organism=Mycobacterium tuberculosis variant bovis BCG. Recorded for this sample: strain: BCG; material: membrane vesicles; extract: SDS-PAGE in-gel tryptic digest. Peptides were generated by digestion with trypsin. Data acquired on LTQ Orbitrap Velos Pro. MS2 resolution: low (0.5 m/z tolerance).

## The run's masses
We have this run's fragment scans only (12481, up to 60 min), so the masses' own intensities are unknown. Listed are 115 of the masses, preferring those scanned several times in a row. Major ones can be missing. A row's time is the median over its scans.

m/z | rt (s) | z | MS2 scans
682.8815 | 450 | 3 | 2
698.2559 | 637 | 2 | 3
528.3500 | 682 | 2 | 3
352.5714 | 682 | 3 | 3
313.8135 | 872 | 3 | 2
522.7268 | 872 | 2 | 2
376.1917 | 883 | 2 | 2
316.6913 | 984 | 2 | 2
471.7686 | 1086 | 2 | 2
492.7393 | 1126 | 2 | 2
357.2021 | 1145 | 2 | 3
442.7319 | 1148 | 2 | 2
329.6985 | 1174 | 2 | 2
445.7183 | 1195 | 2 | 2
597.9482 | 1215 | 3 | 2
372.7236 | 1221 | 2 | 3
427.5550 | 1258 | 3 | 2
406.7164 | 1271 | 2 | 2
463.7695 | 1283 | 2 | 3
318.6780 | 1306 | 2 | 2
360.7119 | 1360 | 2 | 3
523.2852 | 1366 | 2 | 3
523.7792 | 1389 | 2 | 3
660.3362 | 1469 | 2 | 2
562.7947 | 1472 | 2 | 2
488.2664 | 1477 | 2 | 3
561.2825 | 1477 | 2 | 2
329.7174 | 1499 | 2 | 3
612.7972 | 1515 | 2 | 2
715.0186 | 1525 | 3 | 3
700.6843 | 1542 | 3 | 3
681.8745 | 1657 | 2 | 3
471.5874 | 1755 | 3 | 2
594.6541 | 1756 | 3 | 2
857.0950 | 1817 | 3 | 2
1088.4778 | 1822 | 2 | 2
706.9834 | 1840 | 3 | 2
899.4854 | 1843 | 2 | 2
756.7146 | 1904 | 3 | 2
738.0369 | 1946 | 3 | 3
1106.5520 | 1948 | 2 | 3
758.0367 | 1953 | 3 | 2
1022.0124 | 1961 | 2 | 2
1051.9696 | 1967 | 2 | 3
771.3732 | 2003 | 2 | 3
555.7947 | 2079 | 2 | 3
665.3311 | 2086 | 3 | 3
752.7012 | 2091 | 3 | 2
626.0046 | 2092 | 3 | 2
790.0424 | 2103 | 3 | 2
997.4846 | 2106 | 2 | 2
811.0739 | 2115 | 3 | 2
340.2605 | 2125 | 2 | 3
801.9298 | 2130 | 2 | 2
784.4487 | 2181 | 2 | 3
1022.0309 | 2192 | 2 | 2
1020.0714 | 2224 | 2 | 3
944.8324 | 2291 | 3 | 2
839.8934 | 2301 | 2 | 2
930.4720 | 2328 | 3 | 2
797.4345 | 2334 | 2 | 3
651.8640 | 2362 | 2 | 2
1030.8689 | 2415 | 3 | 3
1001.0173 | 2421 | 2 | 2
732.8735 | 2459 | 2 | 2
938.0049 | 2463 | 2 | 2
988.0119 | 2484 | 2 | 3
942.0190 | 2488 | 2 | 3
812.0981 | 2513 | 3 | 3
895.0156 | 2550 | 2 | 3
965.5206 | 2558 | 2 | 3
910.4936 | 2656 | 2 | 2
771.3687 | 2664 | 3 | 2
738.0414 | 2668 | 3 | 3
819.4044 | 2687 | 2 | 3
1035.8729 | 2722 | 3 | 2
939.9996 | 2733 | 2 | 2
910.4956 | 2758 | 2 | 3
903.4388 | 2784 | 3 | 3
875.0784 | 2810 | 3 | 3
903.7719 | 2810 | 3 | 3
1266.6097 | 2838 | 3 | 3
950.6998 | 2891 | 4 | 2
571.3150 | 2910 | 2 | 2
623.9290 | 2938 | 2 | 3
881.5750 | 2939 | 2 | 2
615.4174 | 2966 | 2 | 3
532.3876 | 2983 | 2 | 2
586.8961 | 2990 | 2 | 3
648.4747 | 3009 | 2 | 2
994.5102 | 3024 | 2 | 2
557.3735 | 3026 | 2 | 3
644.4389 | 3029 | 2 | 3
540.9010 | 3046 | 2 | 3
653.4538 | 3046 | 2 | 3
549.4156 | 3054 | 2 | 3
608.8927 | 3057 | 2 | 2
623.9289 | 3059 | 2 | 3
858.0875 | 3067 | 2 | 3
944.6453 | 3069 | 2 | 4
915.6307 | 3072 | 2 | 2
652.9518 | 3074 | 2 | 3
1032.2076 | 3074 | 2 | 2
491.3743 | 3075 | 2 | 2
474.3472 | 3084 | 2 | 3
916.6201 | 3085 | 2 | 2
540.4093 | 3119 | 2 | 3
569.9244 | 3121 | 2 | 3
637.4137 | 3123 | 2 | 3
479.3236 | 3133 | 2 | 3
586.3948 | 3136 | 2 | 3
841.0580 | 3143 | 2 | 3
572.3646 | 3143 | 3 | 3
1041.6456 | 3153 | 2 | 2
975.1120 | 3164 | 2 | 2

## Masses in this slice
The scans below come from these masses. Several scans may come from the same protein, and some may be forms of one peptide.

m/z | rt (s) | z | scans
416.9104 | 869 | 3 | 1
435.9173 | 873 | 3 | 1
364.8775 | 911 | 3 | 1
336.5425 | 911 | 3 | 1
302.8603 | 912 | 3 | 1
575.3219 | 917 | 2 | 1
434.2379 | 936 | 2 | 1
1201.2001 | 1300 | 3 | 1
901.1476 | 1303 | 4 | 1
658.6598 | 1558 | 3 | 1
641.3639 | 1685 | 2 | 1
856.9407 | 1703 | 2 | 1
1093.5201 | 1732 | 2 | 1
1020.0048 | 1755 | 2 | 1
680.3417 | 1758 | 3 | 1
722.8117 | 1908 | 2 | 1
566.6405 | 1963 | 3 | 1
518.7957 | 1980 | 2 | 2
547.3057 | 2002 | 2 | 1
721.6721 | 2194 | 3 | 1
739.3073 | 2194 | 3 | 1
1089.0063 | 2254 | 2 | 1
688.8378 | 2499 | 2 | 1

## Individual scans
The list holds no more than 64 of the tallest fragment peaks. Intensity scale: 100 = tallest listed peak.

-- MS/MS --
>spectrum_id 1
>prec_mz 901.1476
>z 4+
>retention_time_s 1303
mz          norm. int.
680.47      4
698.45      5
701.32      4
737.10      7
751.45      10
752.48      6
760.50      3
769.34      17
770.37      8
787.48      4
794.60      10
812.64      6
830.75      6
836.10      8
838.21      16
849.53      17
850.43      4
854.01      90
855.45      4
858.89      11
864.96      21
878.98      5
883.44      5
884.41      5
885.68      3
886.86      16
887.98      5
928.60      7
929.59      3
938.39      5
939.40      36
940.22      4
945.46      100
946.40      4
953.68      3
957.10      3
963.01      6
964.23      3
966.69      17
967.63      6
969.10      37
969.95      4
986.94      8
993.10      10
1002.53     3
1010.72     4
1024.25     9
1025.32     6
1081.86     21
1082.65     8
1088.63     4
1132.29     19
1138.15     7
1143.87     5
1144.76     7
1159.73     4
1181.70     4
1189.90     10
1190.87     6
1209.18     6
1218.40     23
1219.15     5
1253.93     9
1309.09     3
Fragment matches: 760.50 is y7 | 794.60 is y15(2+) | 966.69 is y19(2+) | 1024.25 is y20(2+) | 1132.29 is y22(2+) | 1189.90 is y23(2+) | 1218.40 is y24(2+) | 1253.93 is y25(2+) | 945.46 is y28(3+) | 969.10 is y29(3+) | 698.45 is b8 | 769.34 is b9 | 751.45 is b9-H2O | 849.53 is b10-NH3 | 1081.86 is y21(2+) or y33-H2O(3+) | 752.48 is b9-H2O isotope | 770.37 is b9 isotope | 850.43 is b10-NH3 isotope
Best match: TAPATNAAAPTEAGDTDDGAESDASTERPADTSNPAR, probability 0.99

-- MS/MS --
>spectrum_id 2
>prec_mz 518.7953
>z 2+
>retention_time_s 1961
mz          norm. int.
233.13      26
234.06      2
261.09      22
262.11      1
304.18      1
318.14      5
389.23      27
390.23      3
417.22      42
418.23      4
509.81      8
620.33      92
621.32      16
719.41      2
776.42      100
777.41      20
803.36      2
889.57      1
Fragment matches: 620.33 is y6 | 719.41 is y7 | 776.42 is y8 | 261.09 is b2 | 318.14 is b3 | 417.22 is b4 | 803.36 is b8 | 233.13 is a2 | 389.23 is a4 | 509.81 is parent-H2O(2+) | 418.23 is b4 isotope | 621.32 is y6 isotope | 777.41 is y8 isotope
Best match: FIGVPAAFSK, probability 0.99

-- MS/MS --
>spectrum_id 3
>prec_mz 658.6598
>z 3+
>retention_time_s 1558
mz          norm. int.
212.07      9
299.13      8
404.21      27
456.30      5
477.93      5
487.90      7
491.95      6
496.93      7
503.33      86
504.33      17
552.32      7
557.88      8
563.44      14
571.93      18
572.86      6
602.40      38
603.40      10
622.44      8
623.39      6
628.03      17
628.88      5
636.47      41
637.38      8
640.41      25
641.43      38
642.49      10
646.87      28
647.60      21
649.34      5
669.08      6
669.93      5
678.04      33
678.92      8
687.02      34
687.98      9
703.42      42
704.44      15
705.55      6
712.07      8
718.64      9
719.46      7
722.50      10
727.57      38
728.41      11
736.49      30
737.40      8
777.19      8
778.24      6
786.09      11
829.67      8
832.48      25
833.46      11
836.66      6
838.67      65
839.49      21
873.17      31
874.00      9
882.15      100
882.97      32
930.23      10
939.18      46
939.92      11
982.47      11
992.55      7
Fragment matches: 404.21 is y3 | 503.33 is y4 | 602.40 is y5 | 703.42 is y6 | 832.48 is y7 | 992.55 is y8 | 496.93 is y8(2+) | 712.07 is y12(2+) | 838.67 is y14(2+) | 882.15 is y15(2+) | 939.18 is y16(2+) | 212.07 is b2 | 299.13 is b3 | 552.32 is b5 | 649.34 is b6 | 982.47 is b9 | 491.95 is b9(2+) | 571.93 is b10(2+) | 636.47 is b11(2+) | 687.02 is b12(2+) | 736.49 is b13(2+) | 786.09 is b14(2+) | 836.66 is b15(2+) | 487.90 is y8-H2O(2+) | 678.04 is b12-H2O(2+) | 727.57 is b13-H2O(2+) | 504.33 is y4 isotope | 603.40 is y5 isotope | 704.44 is y6 isotope | 833.46 is y7 isotope
Best match: PNSPRPEGFC[Carbamidomethyl]ETVVTQR, probability 0.99

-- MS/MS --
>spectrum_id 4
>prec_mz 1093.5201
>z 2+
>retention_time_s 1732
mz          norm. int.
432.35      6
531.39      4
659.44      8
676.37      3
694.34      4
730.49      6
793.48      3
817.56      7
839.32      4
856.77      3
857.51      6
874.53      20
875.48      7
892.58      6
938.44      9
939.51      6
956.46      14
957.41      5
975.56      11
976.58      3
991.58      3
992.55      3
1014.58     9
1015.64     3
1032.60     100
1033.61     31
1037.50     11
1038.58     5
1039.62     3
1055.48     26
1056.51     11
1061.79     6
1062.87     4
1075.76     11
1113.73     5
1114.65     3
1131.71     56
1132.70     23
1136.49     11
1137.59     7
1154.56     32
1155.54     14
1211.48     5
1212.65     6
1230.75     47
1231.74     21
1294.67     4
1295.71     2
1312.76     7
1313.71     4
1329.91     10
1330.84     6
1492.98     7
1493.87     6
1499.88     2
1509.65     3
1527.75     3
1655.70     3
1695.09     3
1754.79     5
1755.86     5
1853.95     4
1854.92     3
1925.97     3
Fragment matches: 432.35 is y4 | 531.39 is y5 | 659.44 is y7 | 730.49 is y8 | 817.56 is y9 | 874.53 is y10 | 975.56 is y11 | 1032.60 is y12 | 1131.71 is y13 | 1230.75 is y14 | 1329.91 is y15 | 1492.98 is y16 | 1695.09 is y18 | 694.34 is b6 | 956.46 is b8 | 1055.48 is b9 | 1154.56 is b10 | 1211.48 is b11 | 1527.75 is b15 | 1655.70 is b17 | 1754.79 is b18 | 1853.95 is b19 | 1014.58 is y12-H2O | 1113.73 is y13-H2O | 1212.65 is y14-H2O | 676.37 is b6-H2O | 839.32 is b7-H2O | 938.44 is b8-H2O | 1037.50 is b9-H2O | 1136.49 is b10-H2O | 1294.67 is b12-H2O | 1509.65 is b15-H2O | 875.48 is y10 isotope | 957.41 is b8 isotope | 976.58 is y11 isotope | 1033.61 is y12 isotope | 1056.51 is b9 isotope | 1132.70 is y13 isotope | 1155.54 is b10 isotope | 1231.74 is y14 isotope | 1330.84 is y15 isotope | 1493.87 is y16 isotope | 1755.86 is b18 isotope | 1854.92 is b19 isotope
Best match: M[Oxidation]DTQSDYVVVGTGSAGAVVASR, probability 0.99

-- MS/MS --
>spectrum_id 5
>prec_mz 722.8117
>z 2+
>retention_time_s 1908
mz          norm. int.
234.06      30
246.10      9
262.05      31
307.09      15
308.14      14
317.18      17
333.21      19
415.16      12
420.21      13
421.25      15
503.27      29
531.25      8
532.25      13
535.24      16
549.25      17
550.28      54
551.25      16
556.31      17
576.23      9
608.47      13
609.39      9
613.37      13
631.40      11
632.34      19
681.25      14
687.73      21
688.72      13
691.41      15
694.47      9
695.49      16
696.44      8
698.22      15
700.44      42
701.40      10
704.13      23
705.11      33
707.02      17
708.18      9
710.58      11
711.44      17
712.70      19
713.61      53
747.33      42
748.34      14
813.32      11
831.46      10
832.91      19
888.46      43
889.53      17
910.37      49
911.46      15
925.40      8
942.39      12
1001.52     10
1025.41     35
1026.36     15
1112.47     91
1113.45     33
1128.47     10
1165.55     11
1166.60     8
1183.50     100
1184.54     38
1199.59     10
Fragment matches: 246.10 is y2 | 317.18 is y3 | 503.27 is y4 | 632.34 is y5 | 747.33 is y6 | 910.37 is y7 | 1025.41 is y8 | 1112.47 is y9 | 1183.50 is y10 | 262.05 is b2 | 333.21 is b3 | 420.21 is b4 | 535.24 is b5 | 698.22 is b6 | 813.32 is b7 | 942.39 is b8 | 1128.47 is b9 | 1199.59 is b10 | 234.06 is a2 | 713.61 is parent-H2O(2+) | 748.34 is y6 isotope | 911.46 is y7 isotope | 1026.36 is y8 isotope | 1113.45 is y9 isotope | 1184.54 is y10 isotope
Best match: [Carbamidomethyl]-GFASDYDEWAAR, probability 0.55

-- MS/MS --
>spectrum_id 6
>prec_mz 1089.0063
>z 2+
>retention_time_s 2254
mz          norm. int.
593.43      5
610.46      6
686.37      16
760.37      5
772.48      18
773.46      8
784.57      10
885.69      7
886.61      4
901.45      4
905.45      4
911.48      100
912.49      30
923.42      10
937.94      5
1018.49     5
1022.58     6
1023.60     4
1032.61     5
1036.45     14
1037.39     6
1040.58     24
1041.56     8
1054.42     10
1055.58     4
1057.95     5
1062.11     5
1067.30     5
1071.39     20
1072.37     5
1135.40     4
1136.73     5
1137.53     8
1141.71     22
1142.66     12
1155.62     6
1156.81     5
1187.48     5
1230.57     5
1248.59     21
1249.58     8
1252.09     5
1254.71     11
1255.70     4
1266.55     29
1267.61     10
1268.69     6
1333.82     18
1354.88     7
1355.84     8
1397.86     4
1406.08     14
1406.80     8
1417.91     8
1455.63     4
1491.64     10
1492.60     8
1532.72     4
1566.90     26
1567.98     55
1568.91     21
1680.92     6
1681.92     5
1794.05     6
Fragment matches: 686.37 is y6 | 911.48 is y8 | 1040.58 is y9 | 1141.71 is y10 | 1254.71 is y11 | 1532.72 is y13 | 760.37 is b6 | 923.42 is b7 | 1036.45 is b8 | 1137.53 is b9 | 1266.55 is b10 | 1491.64 is b12 | 1022.58 is y9-H2O | 905.45 is b7-H2O | 1018.49 is b8-H2O | 1248.59 is b10-H2O | 912.49 is y8 isotope | 1023.60 is y9-H2O isotope | 1037.39 is b8 isotope | 1041.56 is y9 isotope | 1142.66 is y10 isotope | 1249.58 is b10-H2O isotope | 1255.70 is y11 isotope | 1267.61 is b10 isotope | 1492.60 is b12 isotope
Best match: SE[Methyl]IDWDYLTEPQPELDGR, probability 0.30; SEID[Methyl]WDYLTEPQPELDGR, probability 0.05

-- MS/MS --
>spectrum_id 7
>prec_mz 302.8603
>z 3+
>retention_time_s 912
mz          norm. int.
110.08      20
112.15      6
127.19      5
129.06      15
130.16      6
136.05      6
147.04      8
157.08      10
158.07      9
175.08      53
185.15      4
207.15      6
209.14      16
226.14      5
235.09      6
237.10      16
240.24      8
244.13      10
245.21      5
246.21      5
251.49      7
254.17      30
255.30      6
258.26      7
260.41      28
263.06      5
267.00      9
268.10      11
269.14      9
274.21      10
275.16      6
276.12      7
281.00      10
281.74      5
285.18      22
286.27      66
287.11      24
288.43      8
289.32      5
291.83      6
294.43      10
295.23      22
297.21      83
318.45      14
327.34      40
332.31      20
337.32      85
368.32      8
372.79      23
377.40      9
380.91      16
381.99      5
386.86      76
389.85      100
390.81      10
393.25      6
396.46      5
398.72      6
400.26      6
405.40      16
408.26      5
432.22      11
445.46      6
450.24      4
Fragment matches: 147.04 is y1 | 244.13 is y2 | 400.26 is y3 | 327.34 is y6(2+) | 405.40 is y7(2+) | 408.26 is b4 | 332.31 is b6(2+) | 380.91 is b7(2+) | 129.06 is y1-H2O | 237.10 is b2-NH3 | 254.17 is b2 or b5(2+) | 297.21 is parent-H2O(3+)
Best match: PRPGVRPK, probability 0.99

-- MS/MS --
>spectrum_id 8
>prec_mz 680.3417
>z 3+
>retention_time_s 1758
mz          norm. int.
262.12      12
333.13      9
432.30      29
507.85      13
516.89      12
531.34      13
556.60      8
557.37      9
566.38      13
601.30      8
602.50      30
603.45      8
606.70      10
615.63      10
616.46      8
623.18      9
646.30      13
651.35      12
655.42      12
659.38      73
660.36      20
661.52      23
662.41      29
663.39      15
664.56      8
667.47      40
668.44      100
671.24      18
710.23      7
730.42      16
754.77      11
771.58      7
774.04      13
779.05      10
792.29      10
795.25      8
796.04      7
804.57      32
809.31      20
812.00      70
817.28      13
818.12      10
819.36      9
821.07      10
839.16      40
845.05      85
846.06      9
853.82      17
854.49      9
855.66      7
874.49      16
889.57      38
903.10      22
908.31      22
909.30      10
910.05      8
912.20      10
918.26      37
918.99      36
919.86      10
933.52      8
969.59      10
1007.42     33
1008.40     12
Against scan 4, this peptide measures about 147.02 Da lighter. Recurring here: scan 4's y4, y5, y7, y8 and y10. Shifted by that mass: scan 4's b8 to 809.31 (b7 here), b9 to 908.31 (b8 here), b10 to 1007.42 (b9 here).
Fragment matches: 262.12 is y2 | 333.13 is y3 | 432.30 is y4 | 531.34 is y5 | 602.50 is y6 | 659.38 is y7 | 730.42 is y8 | 874.49 is y10 | 516.89 is y12(2+) | 566.38 is y13(2+) | 912.20 is y19(2+) | 710.23 is b6 | 809.31 is b7 | 908.31 is b8 | 1007.42 is b9 | 655.42 is b13(2+) | 754.77 is b16(2+) | 853.82 is b18(2+) | 889.57 is b19(2+) | 792.29 is b7-NH3 | 646.30 is b13-H2O(2+) | 845.05 is b18-H2O(2+) | 804.57 is y17(2+) or b17(2+) | 603.45 is y6 isotope | 660.36 is y7 isotope | 909.30 is b8 isotope | 1008.40 is b9 isotope
Best match: DTQSDYVVVGTGSAGAVVASR, probability 0.99

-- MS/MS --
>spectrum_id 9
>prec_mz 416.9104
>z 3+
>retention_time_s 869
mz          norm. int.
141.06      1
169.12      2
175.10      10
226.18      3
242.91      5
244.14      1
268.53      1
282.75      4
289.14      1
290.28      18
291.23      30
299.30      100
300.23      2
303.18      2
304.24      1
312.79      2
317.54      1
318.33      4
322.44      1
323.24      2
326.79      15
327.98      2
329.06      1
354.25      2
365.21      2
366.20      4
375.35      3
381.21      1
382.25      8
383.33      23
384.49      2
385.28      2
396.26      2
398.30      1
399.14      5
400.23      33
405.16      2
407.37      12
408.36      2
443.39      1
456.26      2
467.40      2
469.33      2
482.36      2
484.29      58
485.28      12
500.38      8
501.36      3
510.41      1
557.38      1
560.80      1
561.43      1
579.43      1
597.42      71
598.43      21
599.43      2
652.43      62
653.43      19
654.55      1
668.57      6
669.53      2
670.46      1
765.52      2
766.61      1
Fragment matches: 500.38 is y5 | 597.42 is y6 | 668.57 is y7 | 765.52 is y8 | 383.33 is y8(2+) | 484.29 is b5 | 242.91 is b5(2+) | 291.23 is b6(2+) | 652.43 is b7 | 326.79 is b7(2+) | 375.35 is b8(2+) | 226.18 is y2-H2O | 299.30 is y6(2+) or b3 | 485.28 is b5 isotope | 501.36 is y5 isotope | 598.43 is y6 isotope | 653.43 is b7 isotope | 669.53 is y7 isotope | 766.61 is y8 isotope
Best match: RAANAPAPGAKPK, probability 0.99

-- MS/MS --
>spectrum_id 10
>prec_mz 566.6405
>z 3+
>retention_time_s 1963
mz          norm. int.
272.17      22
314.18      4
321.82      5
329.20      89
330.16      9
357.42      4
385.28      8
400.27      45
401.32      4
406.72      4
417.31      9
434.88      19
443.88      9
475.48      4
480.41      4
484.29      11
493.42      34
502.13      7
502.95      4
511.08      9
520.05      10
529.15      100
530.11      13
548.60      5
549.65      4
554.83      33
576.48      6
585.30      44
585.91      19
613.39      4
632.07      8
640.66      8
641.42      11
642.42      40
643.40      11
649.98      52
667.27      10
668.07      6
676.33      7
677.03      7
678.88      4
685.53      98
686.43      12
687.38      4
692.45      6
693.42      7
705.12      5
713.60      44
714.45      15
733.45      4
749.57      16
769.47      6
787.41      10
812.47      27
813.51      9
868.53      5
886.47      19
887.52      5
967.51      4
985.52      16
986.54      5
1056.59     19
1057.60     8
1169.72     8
Fragment matches: 272.17 is y2 | 329.20 is y3 | 400.27 is y4 | 642.42 is y6 | 321.82 is y6(2+) | 812.47 is y8 | 406.72 is y8(2+) | 641.42 is y13(2+) | 749.57 is y15(2+) | 417.31 is b4 | 787.41 is b8 | 886.47 is b9 | 443.88 is b9(2+) | 985.52 is b10 | 493.42 is b10(2+) | 1056.59 is b11 | 1169.72 is b12 | 649.98 is b13(2+) | 685.53 is b14(2+) | 769.47 is b8-H2O | 385.28 is b8-H2O(2+) | 868.53 is b9-H2O | 434.88 is b9-H2O(2+) | 967.51 is b10-H2O | 484.29 is b10-H2O(2+) | 520.05 is b11-H2O(2+) | 576.48 is b12-H2O(2+) | 676.33 is b14-H2O(2+) | 529.15 is y5 or b11(2+) | 585.30 is b6 or b12(2+) | 713.60 is y7 or b15(2+) | 401.32 is y4 isotope | 643.40 is y6 isotope | 813.51 is y8 isotope | 887.52 is b9 isotope | 986.54 is b10 isotope | 1057.60 is b11 isotope
Best match: LSTDPATTVVALEAGPR, probability 0.99

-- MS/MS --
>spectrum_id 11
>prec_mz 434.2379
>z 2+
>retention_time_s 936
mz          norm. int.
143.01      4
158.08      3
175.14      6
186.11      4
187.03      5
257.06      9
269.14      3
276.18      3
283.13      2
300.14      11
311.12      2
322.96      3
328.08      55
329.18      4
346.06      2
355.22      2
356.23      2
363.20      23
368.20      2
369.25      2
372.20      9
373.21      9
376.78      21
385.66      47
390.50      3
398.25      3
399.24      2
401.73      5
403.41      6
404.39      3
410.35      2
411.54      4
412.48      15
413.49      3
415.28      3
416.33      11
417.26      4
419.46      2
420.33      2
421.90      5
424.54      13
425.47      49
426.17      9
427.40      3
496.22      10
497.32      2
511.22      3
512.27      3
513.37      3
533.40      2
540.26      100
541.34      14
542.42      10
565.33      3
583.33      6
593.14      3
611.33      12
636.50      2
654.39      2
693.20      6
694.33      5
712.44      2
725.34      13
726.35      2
Fragment matches: 372.20 is y4 | 540.26 is y6 | 611.33 is y7 | 725.34 is y8 | 363.20 is y8(2+) | 143.01 is b2 | 257.06 is b3 | 328.08 is b4 | 496.22 is b6 | 311.12 is b4-NH3 | 300.14 is a4 | 425.47 is parent-H2O(2+) | 497.32 is b6 isotope | 541.34 is y6 isotope | 726.35 is y8 isotope
Best match: AANAPAPGAK, probability 0.99

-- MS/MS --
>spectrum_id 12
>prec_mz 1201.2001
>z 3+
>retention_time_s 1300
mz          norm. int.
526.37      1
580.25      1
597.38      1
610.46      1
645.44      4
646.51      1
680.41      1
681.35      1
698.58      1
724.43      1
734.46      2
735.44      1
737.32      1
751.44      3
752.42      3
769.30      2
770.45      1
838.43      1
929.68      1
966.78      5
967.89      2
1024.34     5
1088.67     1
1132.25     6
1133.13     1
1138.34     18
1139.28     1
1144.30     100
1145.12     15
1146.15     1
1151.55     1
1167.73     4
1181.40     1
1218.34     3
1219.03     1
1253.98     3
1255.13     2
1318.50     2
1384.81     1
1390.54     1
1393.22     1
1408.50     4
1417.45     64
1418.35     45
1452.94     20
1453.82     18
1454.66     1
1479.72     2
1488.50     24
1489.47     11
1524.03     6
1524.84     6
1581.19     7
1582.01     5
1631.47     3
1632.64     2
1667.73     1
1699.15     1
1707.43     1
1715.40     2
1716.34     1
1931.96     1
Same neutral mass as scan 1, in a different charge state and at about the same time. Shared peaks include scan 1's y19(2+), y20(2+), y22(2+), y24(2+) and y25(2+).
Fragment matches: 645.44 is y6 | 966.78 is y19(2+) | 1024.34 is y20(2+) | 1132.25 is y22(2+) | 1218.34 is y24(2+) | 1253.98 is y25(2+) | 1417.45 is y28(2+) | 1452.94 is y29(2+) | 1488.50 is y30(2+) | 1524.03 is y31(2+) | 1631.47 is y33(2+) | 751.44 is b9-H2O | 752.42 is b9-NH3 | 1144.30 is b25(2+) or y35(3+) | 646.51 is y6 isotope
Best match: TAPATNAAAPTEAGDTDDGAESDASTERPADTSNPAR, probability 0.90

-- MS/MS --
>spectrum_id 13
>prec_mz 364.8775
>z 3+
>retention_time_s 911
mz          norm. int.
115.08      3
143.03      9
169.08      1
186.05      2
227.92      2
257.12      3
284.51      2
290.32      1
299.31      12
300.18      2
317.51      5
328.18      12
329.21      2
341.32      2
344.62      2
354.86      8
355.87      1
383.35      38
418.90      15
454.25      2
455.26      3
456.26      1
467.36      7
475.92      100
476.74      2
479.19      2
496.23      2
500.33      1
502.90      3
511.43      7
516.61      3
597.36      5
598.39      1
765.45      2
Relative to scan 9, the neutral mass is about 156.10 Da lighter. Recurring here: scan 9's y6, y8 and y8(2+). Moved by the same mass: scan 9's b5 to 328.18 (b4 here), b7 to 496.23 (b6 here).
Fragment matches: 597.36 is y6 | 299.31 is y6(2+) | 765.45 is y8 | 383.35 is y8(2+) | 418.90 is y9(2+) | 475.92 is y10(2+) | 511.43 is y11(2+) | 143.03 is b2 | 257.12 is b3 | 328.18 is b4 | 496.23 is b6 | 115.08 is a2 | 598.39 is y6 isotope
Best match: AANAPAPGAKPK, probability 0.99

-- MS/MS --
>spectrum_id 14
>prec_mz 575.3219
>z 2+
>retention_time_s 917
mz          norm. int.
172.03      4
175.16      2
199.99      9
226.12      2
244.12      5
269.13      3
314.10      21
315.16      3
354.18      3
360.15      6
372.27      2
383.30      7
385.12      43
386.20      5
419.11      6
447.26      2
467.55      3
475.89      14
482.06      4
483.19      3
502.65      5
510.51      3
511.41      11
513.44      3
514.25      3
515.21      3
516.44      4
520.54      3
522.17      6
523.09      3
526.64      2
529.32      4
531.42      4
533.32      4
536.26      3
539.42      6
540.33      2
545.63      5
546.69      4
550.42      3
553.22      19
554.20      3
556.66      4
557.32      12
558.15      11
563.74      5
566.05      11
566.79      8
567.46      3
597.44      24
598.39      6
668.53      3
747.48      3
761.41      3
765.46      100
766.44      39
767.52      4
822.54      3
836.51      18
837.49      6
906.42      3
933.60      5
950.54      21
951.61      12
Relative to scan 13, the neutral mass is about 57.02 Da heavier. Shared peaks include scan 13's y6, y8, y10(2+) and y11(2+). Moved by the same mass: that scan's b2 to 199.99, b3 to 314.10, b4 to 385.12, b6 to 553.22.
Fragment matches: 244.12 is y2 | 372.27 is y3 | 597.44 is y6 | 765.46 is y8 | 836.51 is y9 | 950.54 is y10 | 475.89 is y10(2+) | 511.41 is y11(2+) | 199.99 is b2 | 314.10 is b3 | 385.12 is b4 | 553.22 is b6 | 906.42 is b10 | 226.12 is y2-H2O | 354.18 is y3-H2O | 536.26 is b6-NH3 | 761.41 is b9-NH3 | 172.03 is a2 | 566.05 is parent-H2O(2+) | 386.20 is b4 isotope | 554.20 is b6 isotope | 598.39 is y6 isotope | 766.44 is y8 isotope | 837.49 is y9 isotope | 951.61 is y10 isotope
Best match: [Carbamidomethyl]-AANAPAPGAKPK, probability 0.75

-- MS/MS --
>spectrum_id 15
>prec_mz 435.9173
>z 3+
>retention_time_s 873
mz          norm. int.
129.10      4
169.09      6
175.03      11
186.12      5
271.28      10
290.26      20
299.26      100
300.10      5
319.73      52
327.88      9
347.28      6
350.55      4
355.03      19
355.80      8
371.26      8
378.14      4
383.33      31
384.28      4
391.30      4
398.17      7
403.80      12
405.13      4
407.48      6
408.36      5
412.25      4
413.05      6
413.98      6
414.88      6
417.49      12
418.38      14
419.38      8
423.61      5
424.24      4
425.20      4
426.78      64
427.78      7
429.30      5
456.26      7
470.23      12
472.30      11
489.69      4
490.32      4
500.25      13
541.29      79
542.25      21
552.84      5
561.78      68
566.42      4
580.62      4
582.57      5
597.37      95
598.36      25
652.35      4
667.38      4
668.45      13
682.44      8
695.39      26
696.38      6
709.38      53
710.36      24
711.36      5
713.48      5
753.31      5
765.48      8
Against scan 9, the neutral mass is about 57.02 Da heavier. The peaks in common include that scan's y5, y6, y7, y8 and y8(2+). Shifted by that mass, divided by the ion's charge: scan 9's b5 to 541.29, b5(2+) to 271.28, b6(2+) to 319.73, b7 to 709.38, b8(2+) to 403.80.
Fragment matches: 500.25 is y5 | 597.37 is y6 | 299.26 is y6(2+) | 668.45 is y7 | 765.48 is y8 | 383.33 is y8(2+) | 470.23 is b4 | 541.29 is b5 | 271.28 is b5(2+) | 319.73 is b6(2+) | 709.38 is b7 | 403.80 is b8(2+) | 129.10 is y1-H2O | 186.12 is a1 | 355.03 is b11(3+) or b7(2+) | 542.25 is b5 isotope | 598.36 is y6 isotope | 710.36 is b7 isotope
Best match: [Carbamidomethyl]-RAANAPAPGAKPK, probability 0.60

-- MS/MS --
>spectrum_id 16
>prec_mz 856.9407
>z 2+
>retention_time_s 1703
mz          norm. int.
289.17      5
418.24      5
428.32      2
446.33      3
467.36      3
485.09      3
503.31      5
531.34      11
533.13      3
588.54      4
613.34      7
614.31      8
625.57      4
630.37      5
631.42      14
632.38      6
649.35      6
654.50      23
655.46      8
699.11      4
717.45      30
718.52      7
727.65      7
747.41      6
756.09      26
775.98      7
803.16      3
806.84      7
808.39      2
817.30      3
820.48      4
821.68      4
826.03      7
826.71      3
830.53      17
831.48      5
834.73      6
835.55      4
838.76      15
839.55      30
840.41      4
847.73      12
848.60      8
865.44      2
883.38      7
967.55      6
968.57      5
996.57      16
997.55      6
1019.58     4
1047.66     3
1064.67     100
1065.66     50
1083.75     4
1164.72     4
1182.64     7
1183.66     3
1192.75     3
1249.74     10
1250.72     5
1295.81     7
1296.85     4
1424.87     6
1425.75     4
Fragment matches: 418.24 is y3 | 531.34 is y4 | 630.37 is y5 | 717.45 is y6 | 830.53 is y7 | 967.55 is y8 | 1064.67 is y9 | 1192.75 is y10 | 1249.74 is y11 | 625.57 is y11(2+) | 699.11 is y12(2+) | 756.09 is y14(2+) | 649.35 is b7 | 883.38 is b9 | 996.57 is b10 | 1182.64 is b12 | 1295.81 is b13 | 1424.87 is b14 | 613.34 is y5-NH3 | 1047.66 is y9-NH3 | 446.33 is b5-H2O | 503.31 is b6-H2O | 631.42 is b7-H2O | 865.44 is b9-H2O | 1164.72 is b12-H2O | 847.73 is parent-H2O(2+) | 718.52 is y6 isotope | 831.48 is y7 isotope | 997.55 is b10 isotope | 1065.66 is y9 isotope | 1183.66 is b12 isotope | 1250.72 is y11 isotope | 1296.85 is b13 isotope | 1425.75 is b14 isotope
Best match: TTGGFGQPHLSVIENR, probability 0.99

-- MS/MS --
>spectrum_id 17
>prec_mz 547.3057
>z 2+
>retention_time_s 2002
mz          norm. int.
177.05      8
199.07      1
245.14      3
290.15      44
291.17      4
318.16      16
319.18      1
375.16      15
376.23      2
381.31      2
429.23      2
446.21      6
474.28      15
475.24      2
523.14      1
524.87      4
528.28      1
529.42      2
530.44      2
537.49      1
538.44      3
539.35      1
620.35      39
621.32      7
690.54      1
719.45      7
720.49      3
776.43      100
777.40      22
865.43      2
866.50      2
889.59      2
Against scan 2, the neutral mass is about 57.02 Da heavier. The peaks in common include scan 2's y6, y7 and y8. Moved by the same mass: scan 2's b2 to 318.16, b3 to 375.16, b4 to 474.28.
Fragment matches: 381.31 is y3 | 620.35 is y6 | 719.45 is y7 | 776.43 is y8 | 318.16 is b2 | 375.16 is b3 | 474.28 is b4 | 177.05 is a1 | 290.15 is a2 | 446.21 is a4 | 538.44 is parent-H2O(2+) | 376.23 is b3 isotope | 475.24 is b4 isotope | 621.32 is y6 isotope | 720.49 is y7 isotope | 777.40 is y8 isotope
Best match: [Carbamidomethyl]-FIGVPAAFSK, probability 0.85

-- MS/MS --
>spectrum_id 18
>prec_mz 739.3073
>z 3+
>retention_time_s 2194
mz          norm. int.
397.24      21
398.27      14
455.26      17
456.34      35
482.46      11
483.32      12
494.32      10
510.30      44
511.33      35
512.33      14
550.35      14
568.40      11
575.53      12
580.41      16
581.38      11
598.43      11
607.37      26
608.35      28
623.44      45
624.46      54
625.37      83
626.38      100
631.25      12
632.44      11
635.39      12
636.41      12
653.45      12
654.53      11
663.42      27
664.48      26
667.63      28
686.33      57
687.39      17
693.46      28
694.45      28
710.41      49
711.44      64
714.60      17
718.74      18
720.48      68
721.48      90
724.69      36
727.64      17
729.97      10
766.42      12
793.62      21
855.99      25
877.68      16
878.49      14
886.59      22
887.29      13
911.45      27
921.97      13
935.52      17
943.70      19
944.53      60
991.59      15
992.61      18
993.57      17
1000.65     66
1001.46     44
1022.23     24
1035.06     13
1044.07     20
Fragment matches: 686.33 is y6 | 911.45 is y8 | 456.34 is y8(2+) | 793.62 is y13(2+) | 886.59 is y14(2+) | 1000.65 is y16(2+) | 631.25 is b5 | 653.45 is b10(2+) | 687.39 is y6 isotope
Best match: SEIDWDYLTEPQPELDGR + an iron(III) ion in place of three protons (+52.911 Da) (site open), probability 0.40

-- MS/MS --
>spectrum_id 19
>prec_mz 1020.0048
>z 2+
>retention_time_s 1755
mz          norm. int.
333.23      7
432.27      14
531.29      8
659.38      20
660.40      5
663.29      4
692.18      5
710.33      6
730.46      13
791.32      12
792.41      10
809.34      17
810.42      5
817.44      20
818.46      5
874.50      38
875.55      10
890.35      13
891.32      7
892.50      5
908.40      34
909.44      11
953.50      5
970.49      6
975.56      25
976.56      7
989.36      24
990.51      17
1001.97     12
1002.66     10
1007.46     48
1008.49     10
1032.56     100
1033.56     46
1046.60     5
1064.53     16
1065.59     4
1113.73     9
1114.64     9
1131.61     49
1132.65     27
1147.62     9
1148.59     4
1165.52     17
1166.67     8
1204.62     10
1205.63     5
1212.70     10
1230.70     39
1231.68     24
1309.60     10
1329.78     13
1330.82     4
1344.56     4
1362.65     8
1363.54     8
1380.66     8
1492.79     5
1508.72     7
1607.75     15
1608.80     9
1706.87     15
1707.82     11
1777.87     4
Same neutral mass as scan 8, at another charge and at about the same time. Shared peaks include scan 8's b7, b8, b9, y3, y5, y7, y8 and y10.
Fragment matches: 333.23 is y3 | 531.29 is y5 | 659.38 is y7 | 730.46 is y8 | 817.44 is y9 | 874.50 is y10 | 975.56 is y11 | 1032.56 is y12 | 1131.61 is y13 | 1230.70 is y14 | 1329.78 is y15 | 1492.79 is y16 | 710.33 is b6 | 809.34 is b7 | 908.40 is b8 | 1007.46 is b9 | 1064.53 is b10 | 1165.52 is b11 | 1309.60 is b13 | 1380.66 is b14 | 1508.72 is b16 | 1706.87 is b18 | 1777.87 is b19 | 1114.64 is y13-NH3 | 1212.70 is y14-H2O | 953.50 is y20-H2O(2+) | 692.18 is b6-H2O | 791.32 is b7-H2O | 890.35 is b8-H2O | 989.36 is b9-H2O | 1046.60 is b10-H2O | 1147.62 is b11-H2O | 1204.62 is b12-H2O | 1362.65 is b14-H2O | 432.27 is y4 or b4 | 1607.75 is b17 or y17 | 660.40 is y7 isotope | 810.42 is b7 isotope | 818.46 is y9 isotope | 875.55 is y10 isotope | 909.44 is b8 isotope | 976.56 is y11 isotope | 1008.49 is b9 isotope | 1033.56 is y12 isotope | 1065.59 is b10 isotope | 1132.65 is y13 isotope | 1166.67 is b11 isotope | 1231.68 is y14 isotope | 1330.82 is y15 isotope | 1707.82 is b18 isotope
Best match: DTQSDYVVVGTGSAGAVVASR, probability 0.99

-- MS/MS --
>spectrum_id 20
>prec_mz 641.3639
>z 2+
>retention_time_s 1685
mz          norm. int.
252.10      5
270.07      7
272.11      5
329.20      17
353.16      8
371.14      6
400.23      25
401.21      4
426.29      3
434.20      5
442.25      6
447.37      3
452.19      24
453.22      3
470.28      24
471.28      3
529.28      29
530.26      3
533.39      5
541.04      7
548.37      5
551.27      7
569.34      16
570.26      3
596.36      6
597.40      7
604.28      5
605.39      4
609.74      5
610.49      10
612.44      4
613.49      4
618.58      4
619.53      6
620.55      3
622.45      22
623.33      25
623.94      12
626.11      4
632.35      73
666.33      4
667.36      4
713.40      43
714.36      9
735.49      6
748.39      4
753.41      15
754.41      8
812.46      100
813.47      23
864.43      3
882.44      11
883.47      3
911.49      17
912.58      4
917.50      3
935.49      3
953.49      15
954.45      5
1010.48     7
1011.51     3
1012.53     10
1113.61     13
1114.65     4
Against scan 10, the neutral mass is about 416.19 Da lighter. The peaks in common include that scan's y2, y3, y4 and y8. Shifted by that mass: that scan's b8 to 371.14 (b4 here), b9 to 470.28 (b5 here), b10 to 569.34 (b6 here), b12 to 753.41 (b8 here).
Fragment matches: 272.11 is y2 | 329.20 is y3 | 400.23 is y4 | 529.28 is y5 | 713.40 is y7 | 812.46 is y8 | 911.49 is y9 | 1012.53 is y10 | 1113.61 is y11 | 270.07 is b3 | 371.14 is b4 | 470.28 is b5 | 569.34 is b6 | 753.41 is b8 | 882.44 is b9 | 953.49 is b10 | 1010.48 is b11 | 252.10 is b3-H2O | 353.16 is b4-H2O | 452.19 is b5-H2O | 551.27 is b6-H2O | 622.45 is b7-H2O | 735.49 is b8-H2O | 864.43 is b9-H2O | 935.49 is b10-H2O | 442.25 is a5 | 632.35 is parent-H2O(2+) | 401.21 is y4 isotope | 471.28 is b5 isotope | 530.26 is y5 isotope | 570.26 is b6 isotope | 714.36 is y7 isotope | 754.41 is b8 isotope | 813.47 is y8 isotope | 883.47 is b9 isotope | 912.58 is y9 isotope | 954.45 is b10 isotope | 1011.51 is b11 isotope | 1114.65 is y11 isotope
Best match: PATTVVALEAGPR, probability 0.99

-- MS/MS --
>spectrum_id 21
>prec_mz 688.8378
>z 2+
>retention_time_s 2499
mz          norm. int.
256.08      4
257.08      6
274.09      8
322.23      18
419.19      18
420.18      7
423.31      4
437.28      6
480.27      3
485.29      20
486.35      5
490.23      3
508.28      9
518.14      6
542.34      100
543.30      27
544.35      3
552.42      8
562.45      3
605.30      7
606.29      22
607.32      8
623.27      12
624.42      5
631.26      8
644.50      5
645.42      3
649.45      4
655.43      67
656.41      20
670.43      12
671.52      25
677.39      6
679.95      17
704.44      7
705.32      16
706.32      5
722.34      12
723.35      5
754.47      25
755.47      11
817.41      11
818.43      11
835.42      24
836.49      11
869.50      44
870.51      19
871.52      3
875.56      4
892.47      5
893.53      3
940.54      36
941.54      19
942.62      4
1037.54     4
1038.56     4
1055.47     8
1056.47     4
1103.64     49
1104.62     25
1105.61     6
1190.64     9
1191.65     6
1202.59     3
Fragment matches: 322.23 is y2 | 485.29 is y3 | 542.34 is y4 | 655.43 is y5 | 754.47 is y6 | 869.50 is y7 | 940.54 is y8 | 1103.64 is y9 | 552.42 is y9(2+) | 1190.64 is y10 | 274.09 is b2 | 437.28 is b3 | 508.28 is b4 | 623.27 is b5 | 722.34 is b6 | 835.42 is b7 | 892.47 is b8 | 1055.47 is b9 | 1202.59 is b10 | 256.08 is b2-H2O | 419.19 is b3-H2O | 490.23 is b4-H2O | 605.30 is b5-H2O | 704.44 is b6-H2O | 817.41 is b7-H2O | 1037.54 is b9-H2O | 480.27 is a4 | 679.95 is parent-H2O(2+) | 486.35 is y3 isotope | 543.30 is y4 isotope | 624.42 is b5 isotope | 656.41 is y5 isotope | 723.35 is b6 isotope | 755.47 is y6 isotope | 836.49 is b7 isotope | 870.51 is y7 isotope | 893.53 is b8 isotope | 941.54 is y8 isotope | 1056.47 is b9 isotope | 1104.62 is y9 isotope | 1191.65 is y10 isotope
Best match: WSYADVLGYFR, probability 0.99

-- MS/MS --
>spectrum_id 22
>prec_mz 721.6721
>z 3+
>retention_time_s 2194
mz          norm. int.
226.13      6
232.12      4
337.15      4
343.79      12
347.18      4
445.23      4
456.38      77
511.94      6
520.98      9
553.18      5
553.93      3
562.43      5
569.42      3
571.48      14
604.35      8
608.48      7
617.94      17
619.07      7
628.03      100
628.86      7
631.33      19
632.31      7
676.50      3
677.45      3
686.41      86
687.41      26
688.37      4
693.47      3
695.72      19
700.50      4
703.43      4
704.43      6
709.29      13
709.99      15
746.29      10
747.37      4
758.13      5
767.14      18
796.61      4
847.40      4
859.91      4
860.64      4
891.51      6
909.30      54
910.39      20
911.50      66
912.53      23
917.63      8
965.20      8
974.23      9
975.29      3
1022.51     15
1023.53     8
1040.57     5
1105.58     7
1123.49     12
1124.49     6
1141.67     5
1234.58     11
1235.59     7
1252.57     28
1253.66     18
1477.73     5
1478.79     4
Fragment matches: 232.12 is y2 | 347.18 is y3 | 686.41 is y6 | 343.79 is y6(2+) | 911.50 is y8 | 456.38 is y8(2+) | 1040.57 is y9 | 520.98 is y9(2+) | 1141.67 is y10 | 571.48 is y10(2+) | 628.03 is y11(2+) | 709.29 is y12(2+) | 767.14 is y13(2+) | 859.91 is y14(2+) | 917.63 is y15(2+) | 974.23 is y16(2+) | 445.23 is b4 | 631.33 is b5 | 746.29 is b6 | 1022.51 is b8 | 1123.49 is b9 | 1252.57 is b10 | 1477.73 is b12 | 700.50 is y12-H2O(2+) | 965.20 is y16-H2O(2+) | 1105.58 is b9-H2O | 1234.58 is b10-H2O | 617.94 is b10-H2O(2+) | 909.30 is b7 or b15(2+) | 632.31 is b5 isotope | 687.41 is y6 isotope | 747.37 is b6 isotope | 912.53 is y8 isotope | 1023.53 is b8 isotope | 1124.49 is b9 isotope | 1235.59 is b10-H2O isotope | 1253.66 is b10 isotope | 1478.79 is b12 isotope
Best match: SEIDWDYLTEPQPELDGR, probability 0.99

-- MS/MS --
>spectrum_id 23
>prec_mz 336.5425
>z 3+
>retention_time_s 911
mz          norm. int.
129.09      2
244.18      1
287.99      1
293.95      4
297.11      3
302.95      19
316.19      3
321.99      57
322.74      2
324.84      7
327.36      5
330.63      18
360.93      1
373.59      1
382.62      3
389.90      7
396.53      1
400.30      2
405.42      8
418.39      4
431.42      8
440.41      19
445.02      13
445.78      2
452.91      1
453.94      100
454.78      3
Fragment matches: 405.42 is y7(2+) | 453.94 is y8(2+) | 302.95 is y8(3+) | 431.42 is b8(2+) | 129.09 is y1-H2O | 330.63 is parent-H2O(3+)
Best match: TPRPGVRPK, probability 0.99

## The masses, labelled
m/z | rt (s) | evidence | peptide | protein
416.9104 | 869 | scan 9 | RAANAPAPGAKPK | yidC
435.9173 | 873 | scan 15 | [Carbamidomethyl]-RAANAPAPGAKPK (uncertain) | yidC, if the peptide is right
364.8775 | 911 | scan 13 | AANAPAPGAKPK | yidC
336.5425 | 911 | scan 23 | TPRPGVRPK | yidC
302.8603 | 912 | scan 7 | PRPGVRPK | yidC
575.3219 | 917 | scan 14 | [Carbamidomethyl]-AANAPAPGAKPK (uncertain) | yidC, if the peptide is right
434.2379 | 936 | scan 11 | AANAPAPGAK | yidC
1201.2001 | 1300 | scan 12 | TAPATNAAAPTEAGDTDDGAESDASTERPADTSNPAR | yidC
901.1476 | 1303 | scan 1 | TAPATNAAAPTEAGDTDDGAESDASTERPADTSNPAR | yidC
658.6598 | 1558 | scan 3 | PNSPRPEGFC[Carbamidomethyl]ETVVTQR | Rv1279
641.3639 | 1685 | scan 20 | PATTVVALEAGPR | Rv1279
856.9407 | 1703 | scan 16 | TTGGFGQPHLSVIENR | yidC
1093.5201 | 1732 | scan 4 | M[Oxidation]DTQSDYVVVGTGSAGAVVASR | Rv1279
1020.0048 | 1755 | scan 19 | DTQSDYVVVGTGSAGAVVASR | Rv1279
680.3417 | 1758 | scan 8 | DTQSDYVVVGTGSAGAVVASR | Rv1279
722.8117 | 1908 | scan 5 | [Carbamidomethyl]-GFASDYDEWAAR (uncertain) | Rv1279, if the peptide is right
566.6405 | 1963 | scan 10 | LSTDPATTVVALEAGPR | Rv1279
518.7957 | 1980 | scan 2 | FIGVPAAFSK | Rv1279
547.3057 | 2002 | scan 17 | [Carbamidomethyl]-FIGVPAAFSK | Rv1279
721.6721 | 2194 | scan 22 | SEIDWDYLTEPQPELDGR | Rv1279
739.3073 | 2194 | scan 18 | SEIDWDYLTEPQPELDGR + an iron(III) ion in place of three protons (+52.911 Da) (site open) (only a guess) | Rv1279, if the peptide is right
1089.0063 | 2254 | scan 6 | SE[Methyl]IDWDYLTEPQPELDGR (only a guess) | Rv1279, if the peptide is right
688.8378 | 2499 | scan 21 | WSYADVLGYFR | Rv1279

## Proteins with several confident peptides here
- Scans 1, 7, 9, 11, 12, 13, 16 and 23: 7 peptides of Membrane protein insertase YidC (yidC, P9WIT5). These scans cover residues 132-147, 292-304, 309-345 and 354-362 of its 366 residues. Scans 14 and 15 may belong here too.
- Scans 2, 3, 4, 8, 10, 17, 19, 20, 21 and 22: 8 peptides of Uncharacterized GMC-type oxidoreductase Rv1279 (Rv1279, P9WMV5). These scans cover residues 1-39, 44-53, 57-74, 114-124 and 176-192 of its 528 residues. Scans 5, 6 and 18 may belong here too.